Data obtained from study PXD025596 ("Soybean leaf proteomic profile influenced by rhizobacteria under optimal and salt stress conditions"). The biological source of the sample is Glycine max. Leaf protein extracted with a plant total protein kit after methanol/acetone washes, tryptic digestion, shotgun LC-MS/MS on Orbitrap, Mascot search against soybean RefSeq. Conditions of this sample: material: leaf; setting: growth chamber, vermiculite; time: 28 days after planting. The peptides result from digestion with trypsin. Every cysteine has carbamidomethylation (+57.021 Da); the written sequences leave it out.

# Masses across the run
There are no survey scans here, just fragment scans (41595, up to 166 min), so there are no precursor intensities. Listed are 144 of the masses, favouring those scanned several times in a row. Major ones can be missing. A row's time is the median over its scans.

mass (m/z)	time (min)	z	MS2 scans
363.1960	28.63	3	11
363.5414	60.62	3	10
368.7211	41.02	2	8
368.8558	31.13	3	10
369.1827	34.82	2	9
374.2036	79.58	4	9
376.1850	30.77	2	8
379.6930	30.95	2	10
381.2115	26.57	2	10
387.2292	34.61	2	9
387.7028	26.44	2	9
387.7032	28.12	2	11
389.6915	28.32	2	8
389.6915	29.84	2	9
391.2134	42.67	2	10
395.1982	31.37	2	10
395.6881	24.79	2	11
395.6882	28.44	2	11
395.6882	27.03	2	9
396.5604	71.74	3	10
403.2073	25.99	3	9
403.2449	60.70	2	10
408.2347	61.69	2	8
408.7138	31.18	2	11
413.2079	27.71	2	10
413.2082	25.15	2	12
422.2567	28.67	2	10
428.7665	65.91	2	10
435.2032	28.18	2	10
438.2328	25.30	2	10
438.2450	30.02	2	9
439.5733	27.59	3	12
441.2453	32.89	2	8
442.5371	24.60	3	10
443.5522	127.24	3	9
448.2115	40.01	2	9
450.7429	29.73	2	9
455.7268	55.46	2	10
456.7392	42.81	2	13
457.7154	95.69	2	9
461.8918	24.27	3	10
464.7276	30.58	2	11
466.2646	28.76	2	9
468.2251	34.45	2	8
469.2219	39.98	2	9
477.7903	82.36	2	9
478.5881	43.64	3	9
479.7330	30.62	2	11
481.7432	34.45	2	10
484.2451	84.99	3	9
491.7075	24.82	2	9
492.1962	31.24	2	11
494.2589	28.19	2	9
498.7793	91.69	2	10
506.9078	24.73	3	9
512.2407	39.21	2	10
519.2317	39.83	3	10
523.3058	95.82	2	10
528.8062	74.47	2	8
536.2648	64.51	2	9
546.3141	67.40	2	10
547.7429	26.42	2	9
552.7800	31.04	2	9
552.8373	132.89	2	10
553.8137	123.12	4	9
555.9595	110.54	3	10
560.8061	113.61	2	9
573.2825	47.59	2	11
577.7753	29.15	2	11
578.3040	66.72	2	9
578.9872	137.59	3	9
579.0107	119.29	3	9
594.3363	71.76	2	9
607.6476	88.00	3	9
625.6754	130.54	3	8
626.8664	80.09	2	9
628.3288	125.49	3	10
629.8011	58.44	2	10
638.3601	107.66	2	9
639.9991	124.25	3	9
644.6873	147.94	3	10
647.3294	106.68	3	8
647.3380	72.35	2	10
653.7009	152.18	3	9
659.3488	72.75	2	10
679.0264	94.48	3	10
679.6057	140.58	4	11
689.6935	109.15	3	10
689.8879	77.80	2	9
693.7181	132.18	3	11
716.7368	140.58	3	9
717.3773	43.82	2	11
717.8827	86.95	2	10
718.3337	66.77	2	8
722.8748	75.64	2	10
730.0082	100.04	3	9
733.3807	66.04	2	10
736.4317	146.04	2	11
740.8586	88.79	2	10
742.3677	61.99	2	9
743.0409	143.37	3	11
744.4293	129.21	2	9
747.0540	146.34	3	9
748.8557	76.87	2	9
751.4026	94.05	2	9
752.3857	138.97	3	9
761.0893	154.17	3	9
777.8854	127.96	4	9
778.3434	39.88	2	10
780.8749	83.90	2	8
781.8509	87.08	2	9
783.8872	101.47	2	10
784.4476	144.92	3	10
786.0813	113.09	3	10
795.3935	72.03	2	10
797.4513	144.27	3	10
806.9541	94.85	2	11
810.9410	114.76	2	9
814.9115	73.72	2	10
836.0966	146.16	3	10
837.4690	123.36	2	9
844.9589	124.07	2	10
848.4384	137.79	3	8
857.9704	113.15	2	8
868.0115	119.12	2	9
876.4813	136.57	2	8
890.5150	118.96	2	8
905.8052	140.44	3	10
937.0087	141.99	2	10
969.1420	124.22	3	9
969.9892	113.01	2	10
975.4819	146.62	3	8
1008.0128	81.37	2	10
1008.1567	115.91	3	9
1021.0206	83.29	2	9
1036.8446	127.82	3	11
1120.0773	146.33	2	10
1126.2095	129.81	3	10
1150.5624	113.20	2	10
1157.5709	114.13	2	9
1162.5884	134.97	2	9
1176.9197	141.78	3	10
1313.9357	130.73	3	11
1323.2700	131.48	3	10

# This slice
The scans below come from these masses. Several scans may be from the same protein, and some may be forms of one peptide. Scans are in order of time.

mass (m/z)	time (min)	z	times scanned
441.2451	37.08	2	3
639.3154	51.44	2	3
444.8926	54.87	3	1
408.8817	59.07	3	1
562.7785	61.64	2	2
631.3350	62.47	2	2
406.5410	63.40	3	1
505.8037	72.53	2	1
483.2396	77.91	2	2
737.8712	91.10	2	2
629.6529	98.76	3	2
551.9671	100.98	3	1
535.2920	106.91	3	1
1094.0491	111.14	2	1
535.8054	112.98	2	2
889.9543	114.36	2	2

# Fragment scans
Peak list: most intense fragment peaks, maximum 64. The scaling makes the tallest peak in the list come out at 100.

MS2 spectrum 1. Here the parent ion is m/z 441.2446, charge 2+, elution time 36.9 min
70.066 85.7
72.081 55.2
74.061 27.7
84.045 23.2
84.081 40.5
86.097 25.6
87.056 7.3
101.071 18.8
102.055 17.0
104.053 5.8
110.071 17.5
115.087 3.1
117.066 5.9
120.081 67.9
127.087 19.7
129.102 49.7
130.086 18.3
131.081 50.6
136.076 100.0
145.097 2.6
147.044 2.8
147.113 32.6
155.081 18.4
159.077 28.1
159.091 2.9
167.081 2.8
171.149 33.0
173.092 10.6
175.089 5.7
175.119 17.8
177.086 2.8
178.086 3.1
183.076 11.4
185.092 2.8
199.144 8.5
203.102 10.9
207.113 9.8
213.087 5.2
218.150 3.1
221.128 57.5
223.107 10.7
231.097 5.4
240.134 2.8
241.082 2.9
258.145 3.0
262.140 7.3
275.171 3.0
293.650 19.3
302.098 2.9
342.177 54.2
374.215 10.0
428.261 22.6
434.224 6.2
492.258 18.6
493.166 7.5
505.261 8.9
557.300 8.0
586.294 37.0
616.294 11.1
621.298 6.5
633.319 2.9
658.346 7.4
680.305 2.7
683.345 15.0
What each peak is: {"P immonium": 70.066, "V immonium": 72.081, "Q-NH3 immonium": 84.045, "Q immonium": 101.071, "a2": 171.149, "y1": 175.119, "b2": 199.144, "y5++": 293.650, "y6++": 342.177, "y3": 374.215, "y5": 586.294, "y6": 683.345}
Likeliest peptide: VVPPDQAR - fairly confident, 95%

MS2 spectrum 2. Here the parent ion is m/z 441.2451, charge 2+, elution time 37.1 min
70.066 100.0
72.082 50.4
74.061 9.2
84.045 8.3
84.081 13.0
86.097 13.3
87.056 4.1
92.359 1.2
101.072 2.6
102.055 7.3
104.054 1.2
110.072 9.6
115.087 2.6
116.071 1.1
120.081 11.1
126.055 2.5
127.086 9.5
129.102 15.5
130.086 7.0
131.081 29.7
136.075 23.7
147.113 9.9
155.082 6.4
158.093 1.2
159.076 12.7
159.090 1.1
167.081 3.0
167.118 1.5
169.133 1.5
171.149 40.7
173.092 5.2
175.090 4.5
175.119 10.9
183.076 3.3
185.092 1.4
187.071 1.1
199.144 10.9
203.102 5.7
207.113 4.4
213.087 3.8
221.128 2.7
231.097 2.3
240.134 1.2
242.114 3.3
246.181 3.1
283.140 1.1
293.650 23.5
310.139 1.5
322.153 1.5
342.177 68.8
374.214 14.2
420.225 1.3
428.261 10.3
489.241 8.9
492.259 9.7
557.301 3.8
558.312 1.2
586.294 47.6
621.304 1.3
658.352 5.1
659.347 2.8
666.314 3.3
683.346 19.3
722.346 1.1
Same precursor as scan 1 and at about the same time. Shared peaks include that scan's b2, y1, y3, y5, y5++, y6 and y6++.
What each peak is: {"P immonium": 70.066, "V immonium": 72.082, "Q-NH3 immonium": 84.045, "Q immonium": 101.072, "y1-NH3": 158.093, "a2": 171.149, "y1": 175.119, "int(PD-CO)": 185.092, "b2": 199.144, "int(PD)": 213.087, "y5++": 293.650, "int(PPD)": 310.139, "y6++": 342.177, "y3": 374.214, "y4": 489.241, "y5": 586.294, "y6-NH3": 666.314, "y6": 683.346}
Likeliest peptide: VVPPDQAR - confident, 99%

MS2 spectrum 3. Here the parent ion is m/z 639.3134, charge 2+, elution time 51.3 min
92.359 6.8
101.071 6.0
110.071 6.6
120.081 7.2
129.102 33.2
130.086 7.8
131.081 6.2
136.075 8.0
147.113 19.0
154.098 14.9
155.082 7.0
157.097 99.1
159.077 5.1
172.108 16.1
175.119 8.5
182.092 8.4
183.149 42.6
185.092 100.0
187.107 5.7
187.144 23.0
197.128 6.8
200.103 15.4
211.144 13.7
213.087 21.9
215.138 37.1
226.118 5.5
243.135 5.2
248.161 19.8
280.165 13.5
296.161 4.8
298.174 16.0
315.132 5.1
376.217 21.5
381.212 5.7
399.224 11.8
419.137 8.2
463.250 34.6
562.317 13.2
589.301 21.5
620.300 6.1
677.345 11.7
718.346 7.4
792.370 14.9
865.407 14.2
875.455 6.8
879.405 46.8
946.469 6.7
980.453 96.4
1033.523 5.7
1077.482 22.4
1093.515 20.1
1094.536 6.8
What each peak is: {"y1-H2O": 129.102, "y1-NH3": 130.086, "y1": 147.113, "a2": 157.097, "int(PI-CO)": 183.149, "b2": 185.092, "int(VS)": 187.107, "int(IT-CO)": 187.144, "int(IT-H2O)": 197.128, "int(PI)": 211.144, "int(IT)": 215.138, "y2": 248.161, "b3-H2O": 280.165, "b3": 298.174, "y4": 376.217, "b4-H2O": 381.212, "b4": 399.224, "int(TSDD)": 419.137, "y5": 463.250, "y6": 562.317, "y7": 677.345, "y8": 792.370, "y9": 879.405, "y10": 980.453}
Likeliest peptide: SPITSDDVSGATK - confident, 99%

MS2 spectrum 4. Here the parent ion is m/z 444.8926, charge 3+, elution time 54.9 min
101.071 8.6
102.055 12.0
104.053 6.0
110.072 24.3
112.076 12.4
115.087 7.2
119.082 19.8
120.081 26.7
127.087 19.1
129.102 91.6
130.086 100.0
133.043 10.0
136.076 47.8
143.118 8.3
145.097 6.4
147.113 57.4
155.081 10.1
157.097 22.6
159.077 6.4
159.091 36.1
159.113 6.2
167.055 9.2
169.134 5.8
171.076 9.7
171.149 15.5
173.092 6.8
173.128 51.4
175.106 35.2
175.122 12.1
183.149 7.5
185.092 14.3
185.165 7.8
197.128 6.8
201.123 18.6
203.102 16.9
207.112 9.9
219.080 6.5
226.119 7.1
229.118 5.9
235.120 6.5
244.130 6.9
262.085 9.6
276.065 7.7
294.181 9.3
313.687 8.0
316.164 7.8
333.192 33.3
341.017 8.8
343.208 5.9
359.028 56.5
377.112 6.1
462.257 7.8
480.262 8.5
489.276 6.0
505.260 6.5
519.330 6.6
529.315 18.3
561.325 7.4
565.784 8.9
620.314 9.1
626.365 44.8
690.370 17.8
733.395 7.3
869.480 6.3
What each peak is: {"y1-H2O": 129.102, "y1-NH3": 130.086, "C(cam) immonium": 133.043, "y1": 147.113, "W immonium": 159.091, "a2": 175.106, "b2-H2O": 185.092, "b2": 203.102, "int(PPV)": 294.181, "y5++": 313.687, "y2-NH3": 316.164, "y2": 333.192, "int(TCD)": 377.112, "int(PPVW)": 480.262, "y4": 529.315, "y9++": 565.784, "y5": 626.365, "y7": 869.480}
Likeliest peptide: TTTCDKPPVWK - confident, 99%

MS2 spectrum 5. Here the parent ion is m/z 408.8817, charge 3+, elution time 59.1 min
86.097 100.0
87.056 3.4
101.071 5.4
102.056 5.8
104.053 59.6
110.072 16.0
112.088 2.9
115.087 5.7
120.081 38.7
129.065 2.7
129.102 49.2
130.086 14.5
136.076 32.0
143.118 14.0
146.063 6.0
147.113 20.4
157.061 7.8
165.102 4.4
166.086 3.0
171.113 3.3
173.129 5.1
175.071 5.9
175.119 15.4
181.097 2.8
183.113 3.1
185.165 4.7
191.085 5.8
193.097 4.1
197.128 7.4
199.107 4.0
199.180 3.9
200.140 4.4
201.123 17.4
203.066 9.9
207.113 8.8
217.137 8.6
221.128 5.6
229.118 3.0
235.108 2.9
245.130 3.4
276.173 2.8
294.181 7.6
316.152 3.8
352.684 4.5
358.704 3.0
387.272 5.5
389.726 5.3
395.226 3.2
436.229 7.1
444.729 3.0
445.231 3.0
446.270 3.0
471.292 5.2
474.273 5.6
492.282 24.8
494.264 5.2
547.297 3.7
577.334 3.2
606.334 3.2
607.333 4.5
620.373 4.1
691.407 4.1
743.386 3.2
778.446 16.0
What each peak is: {"L/I immonium": 86.097, "M immonium": 104.053, "F immonium": 120.081, "y1-H2O": 129.102, "y1-NH3": 130.086, "y1": 147.113, "int(PT-CO)": 171.113, "int(IS-CO)": 173.129, "int(SD-CO)": 175.071, "int(PT-H2O)": 181.097, "int(IS-H2O)": 183.113, "a2": 191.085, "int(PT)": 199.107, "int(AK)": 200.140, "int(IS)": 201.123, "int(SD)": 203.066, "int(DI)": 229.118, "y2-H2O": 276.173, "y2": 294.181, "int(SDI)": 316.152, "y7++": 389.726, "y3": 395.226, "y8++": 446.270, "y4-H2O": 474.273, "y4": 492.282, "y10++": 547.297, "y5": 620.373, "y6": 691.407, "y7": 778.446}
Likeliest peptide: MSDISAKPTFK - confident, 99%

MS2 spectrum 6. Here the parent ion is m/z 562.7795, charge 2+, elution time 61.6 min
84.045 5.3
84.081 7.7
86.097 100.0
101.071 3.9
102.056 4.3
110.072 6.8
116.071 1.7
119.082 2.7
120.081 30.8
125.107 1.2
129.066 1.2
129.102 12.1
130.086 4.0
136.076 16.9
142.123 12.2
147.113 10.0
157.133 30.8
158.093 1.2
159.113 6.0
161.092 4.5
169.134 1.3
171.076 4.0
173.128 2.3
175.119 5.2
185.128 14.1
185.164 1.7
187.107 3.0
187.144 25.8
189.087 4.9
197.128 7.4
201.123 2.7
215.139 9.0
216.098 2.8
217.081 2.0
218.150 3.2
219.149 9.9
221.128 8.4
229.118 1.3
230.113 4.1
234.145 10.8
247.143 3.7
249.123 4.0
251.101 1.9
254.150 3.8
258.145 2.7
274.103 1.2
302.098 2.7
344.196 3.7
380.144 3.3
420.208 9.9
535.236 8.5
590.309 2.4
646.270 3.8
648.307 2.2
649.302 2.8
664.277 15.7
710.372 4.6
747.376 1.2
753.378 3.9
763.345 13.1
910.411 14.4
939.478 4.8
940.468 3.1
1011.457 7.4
What each peak is: {"E-H2O immonium": 84.045, "K-NH3 immonium": 84.081, "L/I immonium": 86.097, "E immonium": 102.056, "F immonium": 120.081, "y1-H2O": 129.102, "y1-NH3": 130.086, "y1": 147.113, "a2": 187.144, "int(ES-CO)": 189.087, "b2-H2O": 197.128, "int(VE-CO)": 201.123, "b2": 215.139, "int(ES)": 217.081, "int(FV-CO)": 219.149, "int(TF-CO)": 221.128, "int(VE)": 229.118, "y2": 234.145, "int(FV)": 247.143, "int(TF)": 249.123, "int(GES)": 274.103, "int(EDG)": 302.098, "b3-H2O": 344.196, "y4": 420.208, "y5": 535.236, "y6-H2O": 646.270, "y6": 664.277, "y7": 763.345, "y8": 910.411, "y9": 1011.457}
Likeliest peptide: ITFVEDGESK - confident, 99%

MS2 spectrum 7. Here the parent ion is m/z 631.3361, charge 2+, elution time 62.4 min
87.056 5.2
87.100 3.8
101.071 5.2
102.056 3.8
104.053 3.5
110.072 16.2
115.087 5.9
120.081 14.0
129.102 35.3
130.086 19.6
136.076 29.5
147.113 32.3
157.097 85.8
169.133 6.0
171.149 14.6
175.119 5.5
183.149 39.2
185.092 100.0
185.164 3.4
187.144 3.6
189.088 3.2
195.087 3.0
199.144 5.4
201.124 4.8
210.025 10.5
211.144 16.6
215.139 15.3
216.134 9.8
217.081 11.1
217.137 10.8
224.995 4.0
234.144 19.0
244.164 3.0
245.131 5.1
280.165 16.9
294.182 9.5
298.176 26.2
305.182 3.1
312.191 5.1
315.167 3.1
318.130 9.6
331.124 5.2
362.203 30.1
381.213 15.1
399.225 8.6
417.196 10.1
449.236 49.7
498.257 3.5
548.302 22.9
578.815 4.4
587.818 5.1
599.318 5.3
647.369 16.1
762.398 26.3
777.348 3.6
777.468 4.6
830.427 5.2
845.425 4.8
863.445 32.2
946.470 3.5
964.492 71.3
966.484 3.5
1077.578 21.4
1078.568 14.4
What each peak is: {"y1-H2O": 129.102, "y1-NH3": 130.086, "y1": 147.113, "a2": 157.097, "int(VV-CO)": 171.149, "int(PI-CO)": 183.149, "b2": 185.092, "int(IT-CO)": 187.144, "int(TD-CO)": 189.088, "int(VV)": 199.144, "int(PI)": 211.144, "int(IT)": 215.139, "y2-H2O": 216.134, "int(TD)": 217.081, "y2": 234.144, "b3-H2O": 280.165, "int(PIT-H2O)": 294.182, "b3": 298.176, "y3": 305.182, "int(PIT)": 312.191, "int(VSGA)": 315.167, "int(TTD)": 318.130, "y4": 362.203, "b4-H2O": 381.213, "b4": 399.225, "int(TTDV)": 417.196, "y5": 449.236, "y6": 548.302, "y12-H2O++": 578.815, "y12++": 587.818, "y7": 647.369, "y8": 762.398, "y9": 863.445, "y10": 964.492, "y11": 1077.578}
Likeliest peptide: SPITTDVVSGASK - confident, 99%

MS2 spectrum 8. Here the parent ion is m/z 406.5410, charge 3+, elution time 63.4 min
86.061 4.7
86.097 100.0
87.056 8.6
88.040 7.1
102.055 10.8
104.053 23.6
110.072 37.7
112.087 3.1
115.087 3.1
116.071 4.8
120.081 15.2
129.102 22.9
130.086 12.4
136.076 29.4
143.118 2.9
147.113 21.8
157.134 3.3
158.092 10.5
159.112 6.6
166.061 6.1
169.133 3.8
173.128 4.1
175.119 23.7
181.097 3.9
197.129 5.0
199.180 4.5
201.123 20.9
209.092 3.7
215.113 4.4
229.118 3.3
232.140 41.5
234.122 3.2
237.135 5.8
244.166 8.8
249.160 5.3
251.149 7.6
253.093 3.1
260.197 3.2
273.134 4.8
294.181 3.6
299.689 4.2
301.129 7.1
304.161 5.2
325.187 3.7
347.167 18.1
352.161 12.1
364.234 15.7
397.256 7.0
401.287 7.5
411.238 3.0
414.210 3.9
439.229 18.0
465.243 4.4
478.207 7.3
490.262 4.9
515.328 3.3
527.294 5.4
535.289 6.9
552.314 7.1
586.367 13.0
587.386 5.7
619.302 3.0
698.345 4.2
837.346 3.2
What each peak is: {"L/I immonium": 86.097, "N immonium": 87.056, "D immonium": 88.040, "M immonium": 104.053, "H immonium": 110.072, "R-NH3 immonium": 112.087, "Y immonium": 136.076, "y1-NH3": 158.092, "y1": 175.119, "a2": 199.180, "y2-NH3": 215.113, "y2": 232.140, "int(IH)": 251.149, "int(HY-CO)": 273.134, "int(HY)": 301.129, "y3": 347.167, "b3": 364.234, "int(IHY)": 414.210, "y4": 478.207, "b4": 527.294}
Likeliest peptide: LIHYVNMDGR - confident, 98%
Looks chimeric with: VHDIMESVER, charge 3, m/z 405.53; its peaks: b2 237.135, y2 304.161, b3 352.161, b4 465.243, y4 490.262, y5 619.302

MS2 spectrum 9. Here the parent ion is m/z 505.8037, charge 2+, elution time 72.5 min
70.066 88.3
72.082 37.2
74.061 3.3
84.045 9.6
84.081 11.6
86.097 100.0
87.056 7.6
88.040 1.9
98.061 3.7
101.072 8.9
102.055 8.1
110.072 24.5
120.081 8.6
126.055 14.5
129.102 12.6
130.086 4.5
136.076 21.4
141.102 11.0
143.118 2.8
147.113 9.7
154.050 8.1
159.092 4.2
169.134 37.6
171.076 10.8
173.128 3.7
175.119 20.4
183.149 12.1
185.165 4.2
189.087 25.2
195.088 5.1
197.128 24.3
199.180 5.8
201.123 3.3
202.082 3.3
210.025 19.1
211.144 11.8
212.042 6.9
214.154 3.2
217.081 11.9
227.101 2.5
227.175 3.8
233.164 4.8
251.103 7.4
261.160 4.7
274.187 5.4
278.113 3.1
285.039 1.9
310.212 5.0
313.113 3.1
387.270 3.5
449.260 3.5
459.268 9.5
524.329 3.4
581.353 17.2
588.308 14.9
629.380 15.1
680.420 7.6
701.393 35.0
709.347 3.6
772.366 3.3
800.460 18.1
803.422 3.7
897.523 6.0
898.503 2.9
What each peak is: {"P immonium": 70.066, "V immonium": 72.082, "E-H2O immonium": 84.045, "L/I immonium": 86.097, "N immonium": 87.056, "E immonium": 102.055, "int(PV-CO)": 169.134, "y1": 175.119, "a2": 183.149, "int(PV)": 197.128, "b2": 211.144, "y2": 274.187, "b3": 310.212, "y8++": 449.260, "y4": 459.268, "y5": 588.308, "y6": 701.393, "y7": 800.460, "y8": 897.523}
Likeliest peptide: IPVIEANVR - confident, 99%
Looks chimeric with: SESNQSSLVGHLVR, charge 3, m/z 504.93; its peaks: b2 217.081, y3 387.270, y4 524.329, y5 581.353, y6 680.420

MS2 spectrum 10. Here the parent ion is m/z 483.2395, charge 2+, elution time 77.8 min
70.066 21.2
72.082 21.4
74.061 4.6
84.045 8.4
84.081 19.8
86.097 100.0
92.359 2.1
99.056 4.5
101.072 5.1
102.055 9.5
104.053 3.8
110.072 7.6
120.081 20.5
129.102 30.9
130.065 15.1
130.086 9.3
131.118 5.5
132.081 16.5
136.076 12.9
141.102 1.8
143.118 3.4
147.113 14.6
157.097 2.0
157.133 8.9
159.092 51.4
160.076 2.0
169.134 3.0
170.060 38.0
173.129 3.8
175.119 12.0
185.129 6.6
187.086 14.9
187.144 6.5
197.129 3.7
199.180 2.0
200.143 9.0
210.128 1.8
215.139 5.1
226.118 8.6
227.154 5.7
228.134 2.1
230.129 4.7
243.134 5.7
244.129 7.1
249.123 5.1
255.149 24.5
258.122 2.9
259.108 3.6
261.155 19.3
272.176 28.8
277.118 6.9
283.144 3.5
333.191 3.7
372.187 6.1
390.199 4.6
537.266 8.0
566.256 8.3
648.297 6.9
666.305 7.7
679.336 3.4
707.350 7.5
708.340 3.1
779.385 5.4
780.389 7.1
What each peak is: {"E-H2O immonium": 84.045, "K-NH3 immonium": 84.081, "L/I immonium": 86.097, "E immonium": 102.055, "F immonium": 120.081, "y1-H2O": 129.102, "y1-NH3": 130.086, "y1": 147.113, "W immonium": 159.092, "int(IE-CO)": 215.139, "int(IE)": 243.134, "y2-NH3": 244.129, "int(EF-CO)": 249.123, "int(EF-H2O)": 259.108, "y2": 261.155, "a2": 272.176, "int(EF)": 277.118, "y3-H2O": 372.187, "y3": 390.199, "y4": 537.266, "y5-H2O": 648.297, "y5": 666.305, "y6": 779.385}
Likeliest peptide: WIEFENK - confident, 99%

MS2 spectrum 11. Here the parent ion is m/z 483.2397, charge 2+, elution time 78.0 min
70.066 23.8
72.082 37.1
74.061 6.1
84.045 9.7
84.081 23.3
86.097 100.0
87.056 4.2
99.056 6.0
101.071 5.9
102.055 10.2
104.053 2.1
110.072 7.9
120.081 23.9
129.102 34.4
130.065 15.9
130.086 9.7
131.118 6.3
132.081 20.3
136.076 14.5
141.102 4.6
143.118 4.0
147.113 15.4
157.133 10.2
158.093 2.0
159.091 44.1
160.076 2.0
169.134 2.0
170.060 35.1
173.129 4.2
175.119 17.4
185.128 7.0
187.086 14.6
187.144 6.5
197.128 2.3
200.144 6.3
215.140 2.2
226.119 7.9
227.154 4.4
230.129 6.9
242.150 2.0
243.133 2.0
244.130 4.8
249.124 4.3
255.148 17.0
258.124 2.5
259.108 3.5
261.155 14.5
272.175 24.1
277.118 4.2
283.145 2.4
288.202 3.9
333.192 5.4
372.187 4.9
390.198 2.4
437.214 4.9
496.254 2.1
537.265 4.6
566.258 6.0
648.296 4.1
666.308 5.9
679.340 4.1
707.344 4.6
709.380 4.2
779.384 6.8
Same precursor as scan 10 and at about the same time. Recurring here: that scan's y1, y2, y3, y4 and y5.
What each peak is: {"E-H2O immonium": 84.045, "K-NH3 immonium": 84.081, "L/I immonium": 86.097, "N immonium": 87.056, "E immonium": 102.055, "F immonium": 120.081, "y1-H2O": 129.102, "y1-NH3": 130.086, "y1": 147.113, "W immonium": 159.091, "y2-NH3": 244.130, "y2": 261.155, "a2": 272.175, "y3-H2O": 372.187, "y3": 390.198, "y4": 537.265, "y5-H2O": 648.296, "y5": 666.308}
Likeliest peptide: WIEFENK - confident, 99%

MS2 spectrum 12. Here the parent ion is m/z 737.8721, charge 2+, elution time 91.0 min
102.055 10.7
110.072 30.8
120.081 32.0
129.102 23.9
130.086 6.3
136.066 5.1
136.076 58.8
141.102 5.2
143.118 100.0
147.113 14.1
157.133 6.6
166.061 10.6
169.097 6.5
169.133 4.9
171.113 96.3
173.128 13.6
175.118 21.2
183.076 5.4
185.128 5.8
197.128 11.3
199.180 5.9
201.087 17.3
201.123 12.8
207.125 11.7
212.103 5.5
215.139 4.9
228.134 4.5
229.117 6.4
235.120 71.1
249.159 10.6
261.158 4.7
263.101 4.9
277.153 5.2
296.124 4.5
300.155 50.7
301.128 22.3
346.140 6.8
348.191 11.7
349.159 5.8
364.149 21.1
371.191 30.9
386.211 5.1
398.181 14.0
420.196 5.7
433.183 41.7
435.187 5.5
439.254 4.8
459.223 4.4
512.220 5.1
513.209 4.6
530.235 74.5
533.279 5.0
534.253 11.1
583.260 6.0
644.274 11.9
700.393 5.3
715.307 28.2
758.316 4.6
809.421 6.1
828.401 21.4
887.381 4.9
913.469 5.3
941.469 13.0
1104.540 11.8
What each peak is: {"E immonium": 102.055, "H immonium": 110.072, "Y immonium": 136.076, "a2": 143.118, "int(LA-CO)": 157.133, "b2": 171.113, "int(EA-H2O)": 183.076, "int(LA)": 185.128, "int(EA)": 201.087, "int(VE-CO)": 201.123, "int(PH-CO)": 207.125, "int(NP)": 212.103, "int(VE)": 229.117, "int(PH)": 235.120, "int(YL-CO)": 249.159, "int(YL)": 277.153, "y2": 296.124, "b3": 300.155, "int(HY)": 301.128, "int(EAY-H2O)": 346.140, "int(AYL)": 348.191, "int(NPH)": 349.159, "int(EAY)": 364.149, "b4": 371.191, "int(PHY)": 398.181, "int(ANPH)": 420.196, "y3": 433.183, "y4-H2O": 512.220, "y4-NH3": 513.209, "y4": 530.235, "b5": 534.253, "y5": 644.274, "y6": 715.307, "y7": 828.401, "y8": 941.469, "y9": 1104.540}
Likeliest peptide: AVEAYLLANPHYN - confident, 99%

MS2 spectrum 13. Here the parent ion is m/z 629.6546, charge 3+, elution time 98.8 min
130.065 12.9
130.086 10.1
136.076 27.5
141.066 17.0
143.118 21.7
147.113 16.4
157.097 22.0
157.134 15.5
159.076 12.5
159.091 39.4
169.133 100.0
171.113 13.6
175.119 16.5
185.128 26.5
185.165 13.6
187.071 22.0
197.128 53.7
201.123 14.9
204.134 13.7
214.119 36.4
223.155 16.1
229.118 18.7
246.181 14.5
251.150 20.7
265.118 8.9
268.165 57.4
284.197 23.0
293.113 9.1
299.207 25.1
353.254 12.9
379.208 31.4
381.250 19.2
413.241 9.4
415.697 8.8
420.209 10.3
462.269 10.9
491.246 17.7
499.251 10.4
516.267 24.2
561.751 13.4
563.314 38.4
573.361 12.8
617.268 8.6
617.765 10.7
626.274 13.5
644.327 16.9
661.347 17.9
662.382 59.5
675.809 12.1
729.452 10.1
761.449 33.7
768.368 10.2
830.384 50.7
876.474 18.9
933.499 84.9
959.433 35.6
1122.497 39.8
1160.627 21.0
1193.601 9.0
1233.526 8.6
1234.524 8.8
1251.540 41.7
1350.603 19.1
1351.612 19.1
What each peak is: {"Y immonium": 136.076, "b2": 157.097, "y1": 175.119, "int(PVA)": 268.165, "int(VAL)": 284.197, "y3": 379.208, "int(PVAL)": 381.250, "int(ALVE)": 413.241, "y7++": 415.697, "y4": 516.267, "y9++": 561.751, "y10-H2O++": 617.268, "y10-NH3++": 617.765, "y10++": 626.274, "y5": 644.327, "y11++": 675.809, "y7": 830.384, "y8": 959.433, "y9": 1122.497, "y10-H2O": 1233.526, "y10-NH3": 1234.524, "y10": 1251.540, "y11": 1350.603, "y11 isotope": 1351.612}
Likeliest peptide: GVPVALVEYEGEQHGFR - fairly confident, 90%

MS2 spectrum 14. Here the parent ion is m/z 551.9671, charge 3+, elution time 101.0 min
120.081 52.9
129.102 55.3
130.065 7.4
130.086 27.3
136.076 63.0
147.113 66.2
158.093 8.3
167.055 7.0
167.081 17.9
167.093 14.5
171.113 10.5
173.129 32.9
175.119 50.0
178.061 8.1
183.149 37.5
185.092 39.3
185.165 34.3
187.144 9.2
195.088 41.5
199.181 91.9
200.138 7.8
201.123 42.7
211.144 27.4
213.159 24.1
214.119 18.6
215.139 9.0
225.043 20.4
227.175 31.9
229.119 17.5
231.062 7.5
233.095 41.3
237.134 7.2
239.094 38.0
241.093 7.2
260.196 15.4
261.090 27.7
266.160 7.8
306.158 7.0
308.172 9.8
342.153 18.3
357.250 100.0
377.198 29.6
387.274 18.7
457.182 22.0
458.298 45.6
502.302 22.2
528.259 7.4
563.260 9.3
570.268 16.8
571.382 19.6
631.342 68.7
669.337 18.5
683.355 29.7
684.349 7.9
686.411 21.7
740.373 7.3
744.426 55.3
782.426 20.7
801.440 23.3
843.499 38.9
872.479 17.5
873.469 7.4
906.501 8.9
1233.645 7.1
What each peak is: {"F immonium": 120.081, "y1-H2O": 129.102, "y1-NH3": 130.086, "y1": 147.113, "a2": 199.181, "b2": 227.175, "y2": 260.196, "int(IGH)": 308.172, "y3": 357.250, "int(GHFD)": 457.182, "y4": 458.298, "y5": 571.382, "b6": 683.355, "y6": 686.411, "b7": 782.426, "y7": 801.440, "y8": 872.479, "y11": 1233.645}
Likeliest peptide: LIGHFDVADDITPIK - confident, 99%
Looks chimeric with: EMVIEDLVR, charge 2, m/z 552.29; its peaks: y1 175.119, b2 261.090, y3 387.274, y4 502.302, y5 631.342, y6 744.426, y7 843.499

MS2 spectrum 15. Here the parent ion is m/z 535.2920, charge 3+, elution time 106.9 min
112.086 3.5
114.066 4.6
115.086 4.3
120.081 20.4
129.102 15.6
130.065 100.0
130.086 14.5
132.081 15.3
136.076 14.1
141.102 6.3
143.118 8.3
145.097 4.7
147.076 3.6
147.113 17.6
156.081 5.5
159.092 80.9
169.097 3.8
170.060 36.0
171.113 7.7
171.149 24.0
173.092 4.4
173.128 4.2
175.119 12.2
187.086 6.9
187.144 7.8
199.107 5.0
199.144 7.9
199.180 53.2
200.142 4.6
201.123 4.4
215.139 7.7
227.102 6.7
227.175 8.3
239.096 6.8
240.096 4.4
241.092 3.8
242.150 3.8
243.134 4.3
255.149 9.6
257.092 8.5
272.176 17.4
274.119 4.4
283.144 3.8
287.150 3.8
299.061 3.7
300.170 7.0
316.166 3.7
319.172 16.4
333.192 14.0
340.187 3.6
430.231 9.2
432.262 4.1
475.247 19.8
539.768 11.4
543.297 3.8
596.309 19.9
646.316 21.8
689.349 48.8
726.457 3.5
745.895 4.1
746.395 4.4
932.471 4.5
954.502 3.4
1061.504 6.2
What each peak is: {"R-NH3 immonium": 112.086, "F immonium": 120.081, "W immonium": 159.092, "int(PT-CO)": 171.113, "y1": 175.119, "int(PT)": 199.107, "a2": 199.180, "int(LE-CO)": 215.139, "b2": 227.175, "int(LE)": 243.134, "int(IW-CO)": 272.176, "int(IW)": 300.170, "y3": 319.172, "y8++": 475.247, "y9++": 539.768, "y10++": 596.309, "y6": 646.316, "y11++": 689.349, "y12++": 745.895, "y12++ isotope": 746.395, "y9-NH3": 1061.504}
Likeliest peptide: LIWLEFRPTESGR - confident, 99%

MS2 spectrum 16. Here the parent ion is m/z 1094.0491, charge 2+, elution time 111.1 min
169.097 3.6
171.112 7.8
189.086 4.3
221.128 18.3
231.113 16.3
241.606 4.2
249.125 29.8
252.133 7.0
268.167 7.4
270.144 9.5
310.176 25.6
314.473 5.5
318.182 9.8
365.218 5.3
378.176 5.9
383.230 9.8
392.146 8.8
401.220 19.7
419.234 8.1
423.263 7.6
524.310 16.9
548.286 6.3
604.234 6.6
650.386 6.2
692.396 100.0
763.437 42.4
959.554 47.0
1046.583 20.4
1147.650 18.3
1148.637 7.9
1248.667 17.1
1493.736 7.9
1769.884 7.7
What each peak is: {"int(AP)": 169.097, "b2": 171.112, "int(TS)": 189.086, "int(FT-CO)": 221.128, "int(FT-H2O)": 231.113, "int(FT)": 249.125, "int(PAT-H2O)": 252.133, "int(PVA)": 268.167, "int(PAT)": 270.144, "y2": 310.176, "b3": 318.182, "int(PVAP)": 365.218, "int(PATL)": 383.230, "int(FED)": 392.146, "b4-H2O": 401.220, "b4": 419.234, "y3": 423.263, "y4": 524.310, "b5-H2O": 548.286, "y6": 692.396, "y7": 763.437, "y9": 959.554, "y10": 1046.583, "y11": 1147.650, "y12": 1248.667}
Likeliest peptide: GIFTFEDETTSPVAPATLYK - confident, 99%

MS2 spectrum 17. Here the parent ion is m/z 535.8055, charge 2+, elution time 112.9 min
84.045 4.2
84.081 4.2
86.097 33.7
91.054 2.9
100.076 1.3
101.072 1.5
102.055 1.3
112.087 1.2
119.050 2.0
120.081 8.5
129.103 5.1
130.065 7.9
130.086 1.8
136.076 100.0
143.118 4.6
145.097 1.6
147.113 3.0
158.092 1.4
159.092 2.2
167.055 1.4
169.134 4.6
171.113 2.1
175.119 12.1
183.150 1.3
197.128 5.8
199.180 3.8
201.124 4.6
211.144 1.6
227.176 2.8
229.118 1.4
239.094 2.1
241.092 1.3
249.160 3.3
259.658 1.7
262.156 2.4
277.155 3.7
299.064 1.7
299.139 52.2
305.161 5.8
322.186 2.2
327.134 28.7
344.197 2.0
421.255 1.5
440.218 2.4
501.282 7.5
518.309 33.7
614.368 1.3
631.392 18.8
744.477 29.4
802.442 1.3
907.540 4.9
What each peak is: {"L/I immonium": 86.097, "R-NH3 immonium": 112.087, "F immonium": 120.081, "Y immonium": 136.076, "y1-NH3": 158.092, "int(PV-CO)": 169.134, "y1": 175.119, "int(LP-CO)": 183.150, "int(PV)": 197.128, "int(IL-CO)": 199.180, "int(LP)": 211.144, "int(IL)": 227.176, "int(YI-CO)": 249.160, "y4++": 259.658, "int(YI)": 277.155, "a2": 299.139, "y2-NH3": 305.161, "y2": 322.186, "b2": 327.134, "int(PVF)": 344.197, "y3": 421.255, "b3": 440.218, "y4-NH3": 501.282, "y4": 518.309, "y5-NH3": 614.368, "y5": 631.392, "y6": 744.477, "y7": 907.540}
Likeliest peptide: YYILPVFR - confident, 99%

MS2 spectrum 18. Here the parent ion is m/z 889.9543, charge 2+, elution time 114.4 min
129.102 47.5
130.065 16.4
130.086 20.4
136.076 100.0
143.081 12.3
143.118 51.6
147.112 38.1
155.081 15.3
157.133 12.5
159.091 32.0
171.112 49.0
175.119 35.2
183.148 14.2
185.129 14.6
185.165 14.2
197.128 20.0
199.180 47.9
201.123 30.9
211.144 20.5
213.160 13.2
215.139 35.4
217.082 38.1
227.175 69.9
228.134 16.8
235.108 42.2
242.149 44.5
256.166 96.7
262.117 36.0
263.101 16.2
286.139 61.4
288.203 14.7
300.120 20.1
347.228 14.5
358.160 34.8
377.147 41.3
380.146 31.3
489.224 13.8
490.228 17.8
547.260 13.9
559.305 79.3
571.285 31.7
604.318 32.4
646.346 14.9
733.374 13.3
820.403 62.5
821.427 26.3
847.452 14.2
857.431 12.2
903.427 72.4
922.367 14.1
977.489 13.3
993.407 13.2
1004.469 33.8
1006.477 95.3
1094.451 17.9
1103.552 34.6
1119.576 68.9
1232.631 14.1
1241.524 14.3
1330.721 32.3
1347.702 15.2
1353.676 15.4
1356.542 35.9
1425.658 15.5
What each peak is: {"y1-H2O": 129.102, "y1-NH3": 130.086, "a2": 143.118, "y1": 147.112, "W immonium": 159.091, "b2": 171.112, "b3": 286.139, "int(SPD)": 300.120, "y3": 347.228, "int(DFN)": 377.147, "int(DFNI)": 490.228, "b5": 547.260, "y5": 559.305, "y6": 646.346, "y7": 733.374, "y8": 820.403, "y9": 1006.477, "y10": 1119.576, "y11": 1232.631}
Likeliest peptide: AVDFNIIWSSSPDSLK - confident, 99%

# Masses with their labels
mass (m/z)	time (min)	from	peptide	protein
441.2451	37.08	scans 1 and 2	VVPPDQAR	Peptidase S9 prolyl oligopeptidase catalytic domain-containing protein (K7MQY6)
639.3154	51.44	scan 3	SPITSDDVSGATK	Peptidase S9 prolyl oligopeptidase catalytic domain-containing protein (K7MQY6)
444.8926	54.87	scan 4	TTTCDKPPVWK	Uncharacterized protein (C6T3V8)
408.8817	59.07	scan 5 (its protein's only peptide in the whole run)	MSDISAKPTFK	Phospholipase A-2-activating protein (I1LJG9) (rests on one peptide)
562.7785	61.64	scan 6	ITFVEDGESK	G.max mRNA from stress-induced gene (H4) (Q43453)
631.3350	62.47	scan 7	SPITTDVVSGASK	a variant or close relative of Peptidase S9 prolyl oligopeptidase catalytic domain-containing protein (K7MQY6)
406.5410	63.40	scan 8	LIHYVNMDGR	Alpha-mannosidase (A0A0R0FLG8)
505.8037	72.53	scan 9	IPVIEANVR	Alpha-mannosidase (A0A0R0FLG8)
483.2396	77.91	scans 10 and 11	WIEFENK	Peptidase S9 prolyl oligopeptidase catalytic domain-containing protein (K7MQY6)
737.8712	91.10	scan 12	AVEAYLLANPHYN	G.max mRNA from stress-induced gene (H4) (Q43453)
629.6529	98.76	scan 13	GVPVALVEYEGEQHGFR	Peptidase S9 prolyl oligopeptidase catalytic domain-containing protein (K7MQY6)
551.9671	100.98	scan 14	LIGHFDVADDITPIK	Peptidase S9 prolyl oligopeptidase catalytic domain-containing protein (K7MQY6)
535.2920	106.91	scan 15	LIWLEFRPTESGR	Peptidase S9 prolyl oligopeptidase catalytic domain-containing protein (K7MQY6)
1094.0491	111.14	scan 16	GIFTFEDETTSPVAPATLYK	G.max mRNA from stress-induced gene (H4) (Q43453)
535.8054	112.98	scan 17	YYILPVFR	Uncharacterized protein (C6T3V8)
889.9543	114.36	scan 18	AVDFNIIWSSSPDSLK	Peptidase S9 prolyl oligopeptidase catalytic domain-containing protein (K7MQY6)

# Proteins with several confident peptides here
- Scans 1, 2, 3, 7, 10, 11, 13, 14, 15 and 18: 8 peptides of Peptidase S9 prolyl oligopeptidase catalytic domain-containing protein (LOC100794040, K7MQY6) or of its close relatives.
- Scans 4 and 17: 2 peptides of Uncharacterized protein (LOC100527288, C6T3V8). These scans cover residues 46-53 and 112-122 of its 204 residues.
- Scans 6, 12 and 16: 3 peptides of G.max mRNA from stress-induced gene (H4) (H4, Q43453). These scans cover residues 2-21, 56-65 and 146-158 of its 158 residues.
- Scans 8 and 9: 2 peptides of Alpha-mannosidase (GLYMA_16G048100, A0A0R0FLG8). These scans cover residues 300-309 and 497-505 of its 1011 residues.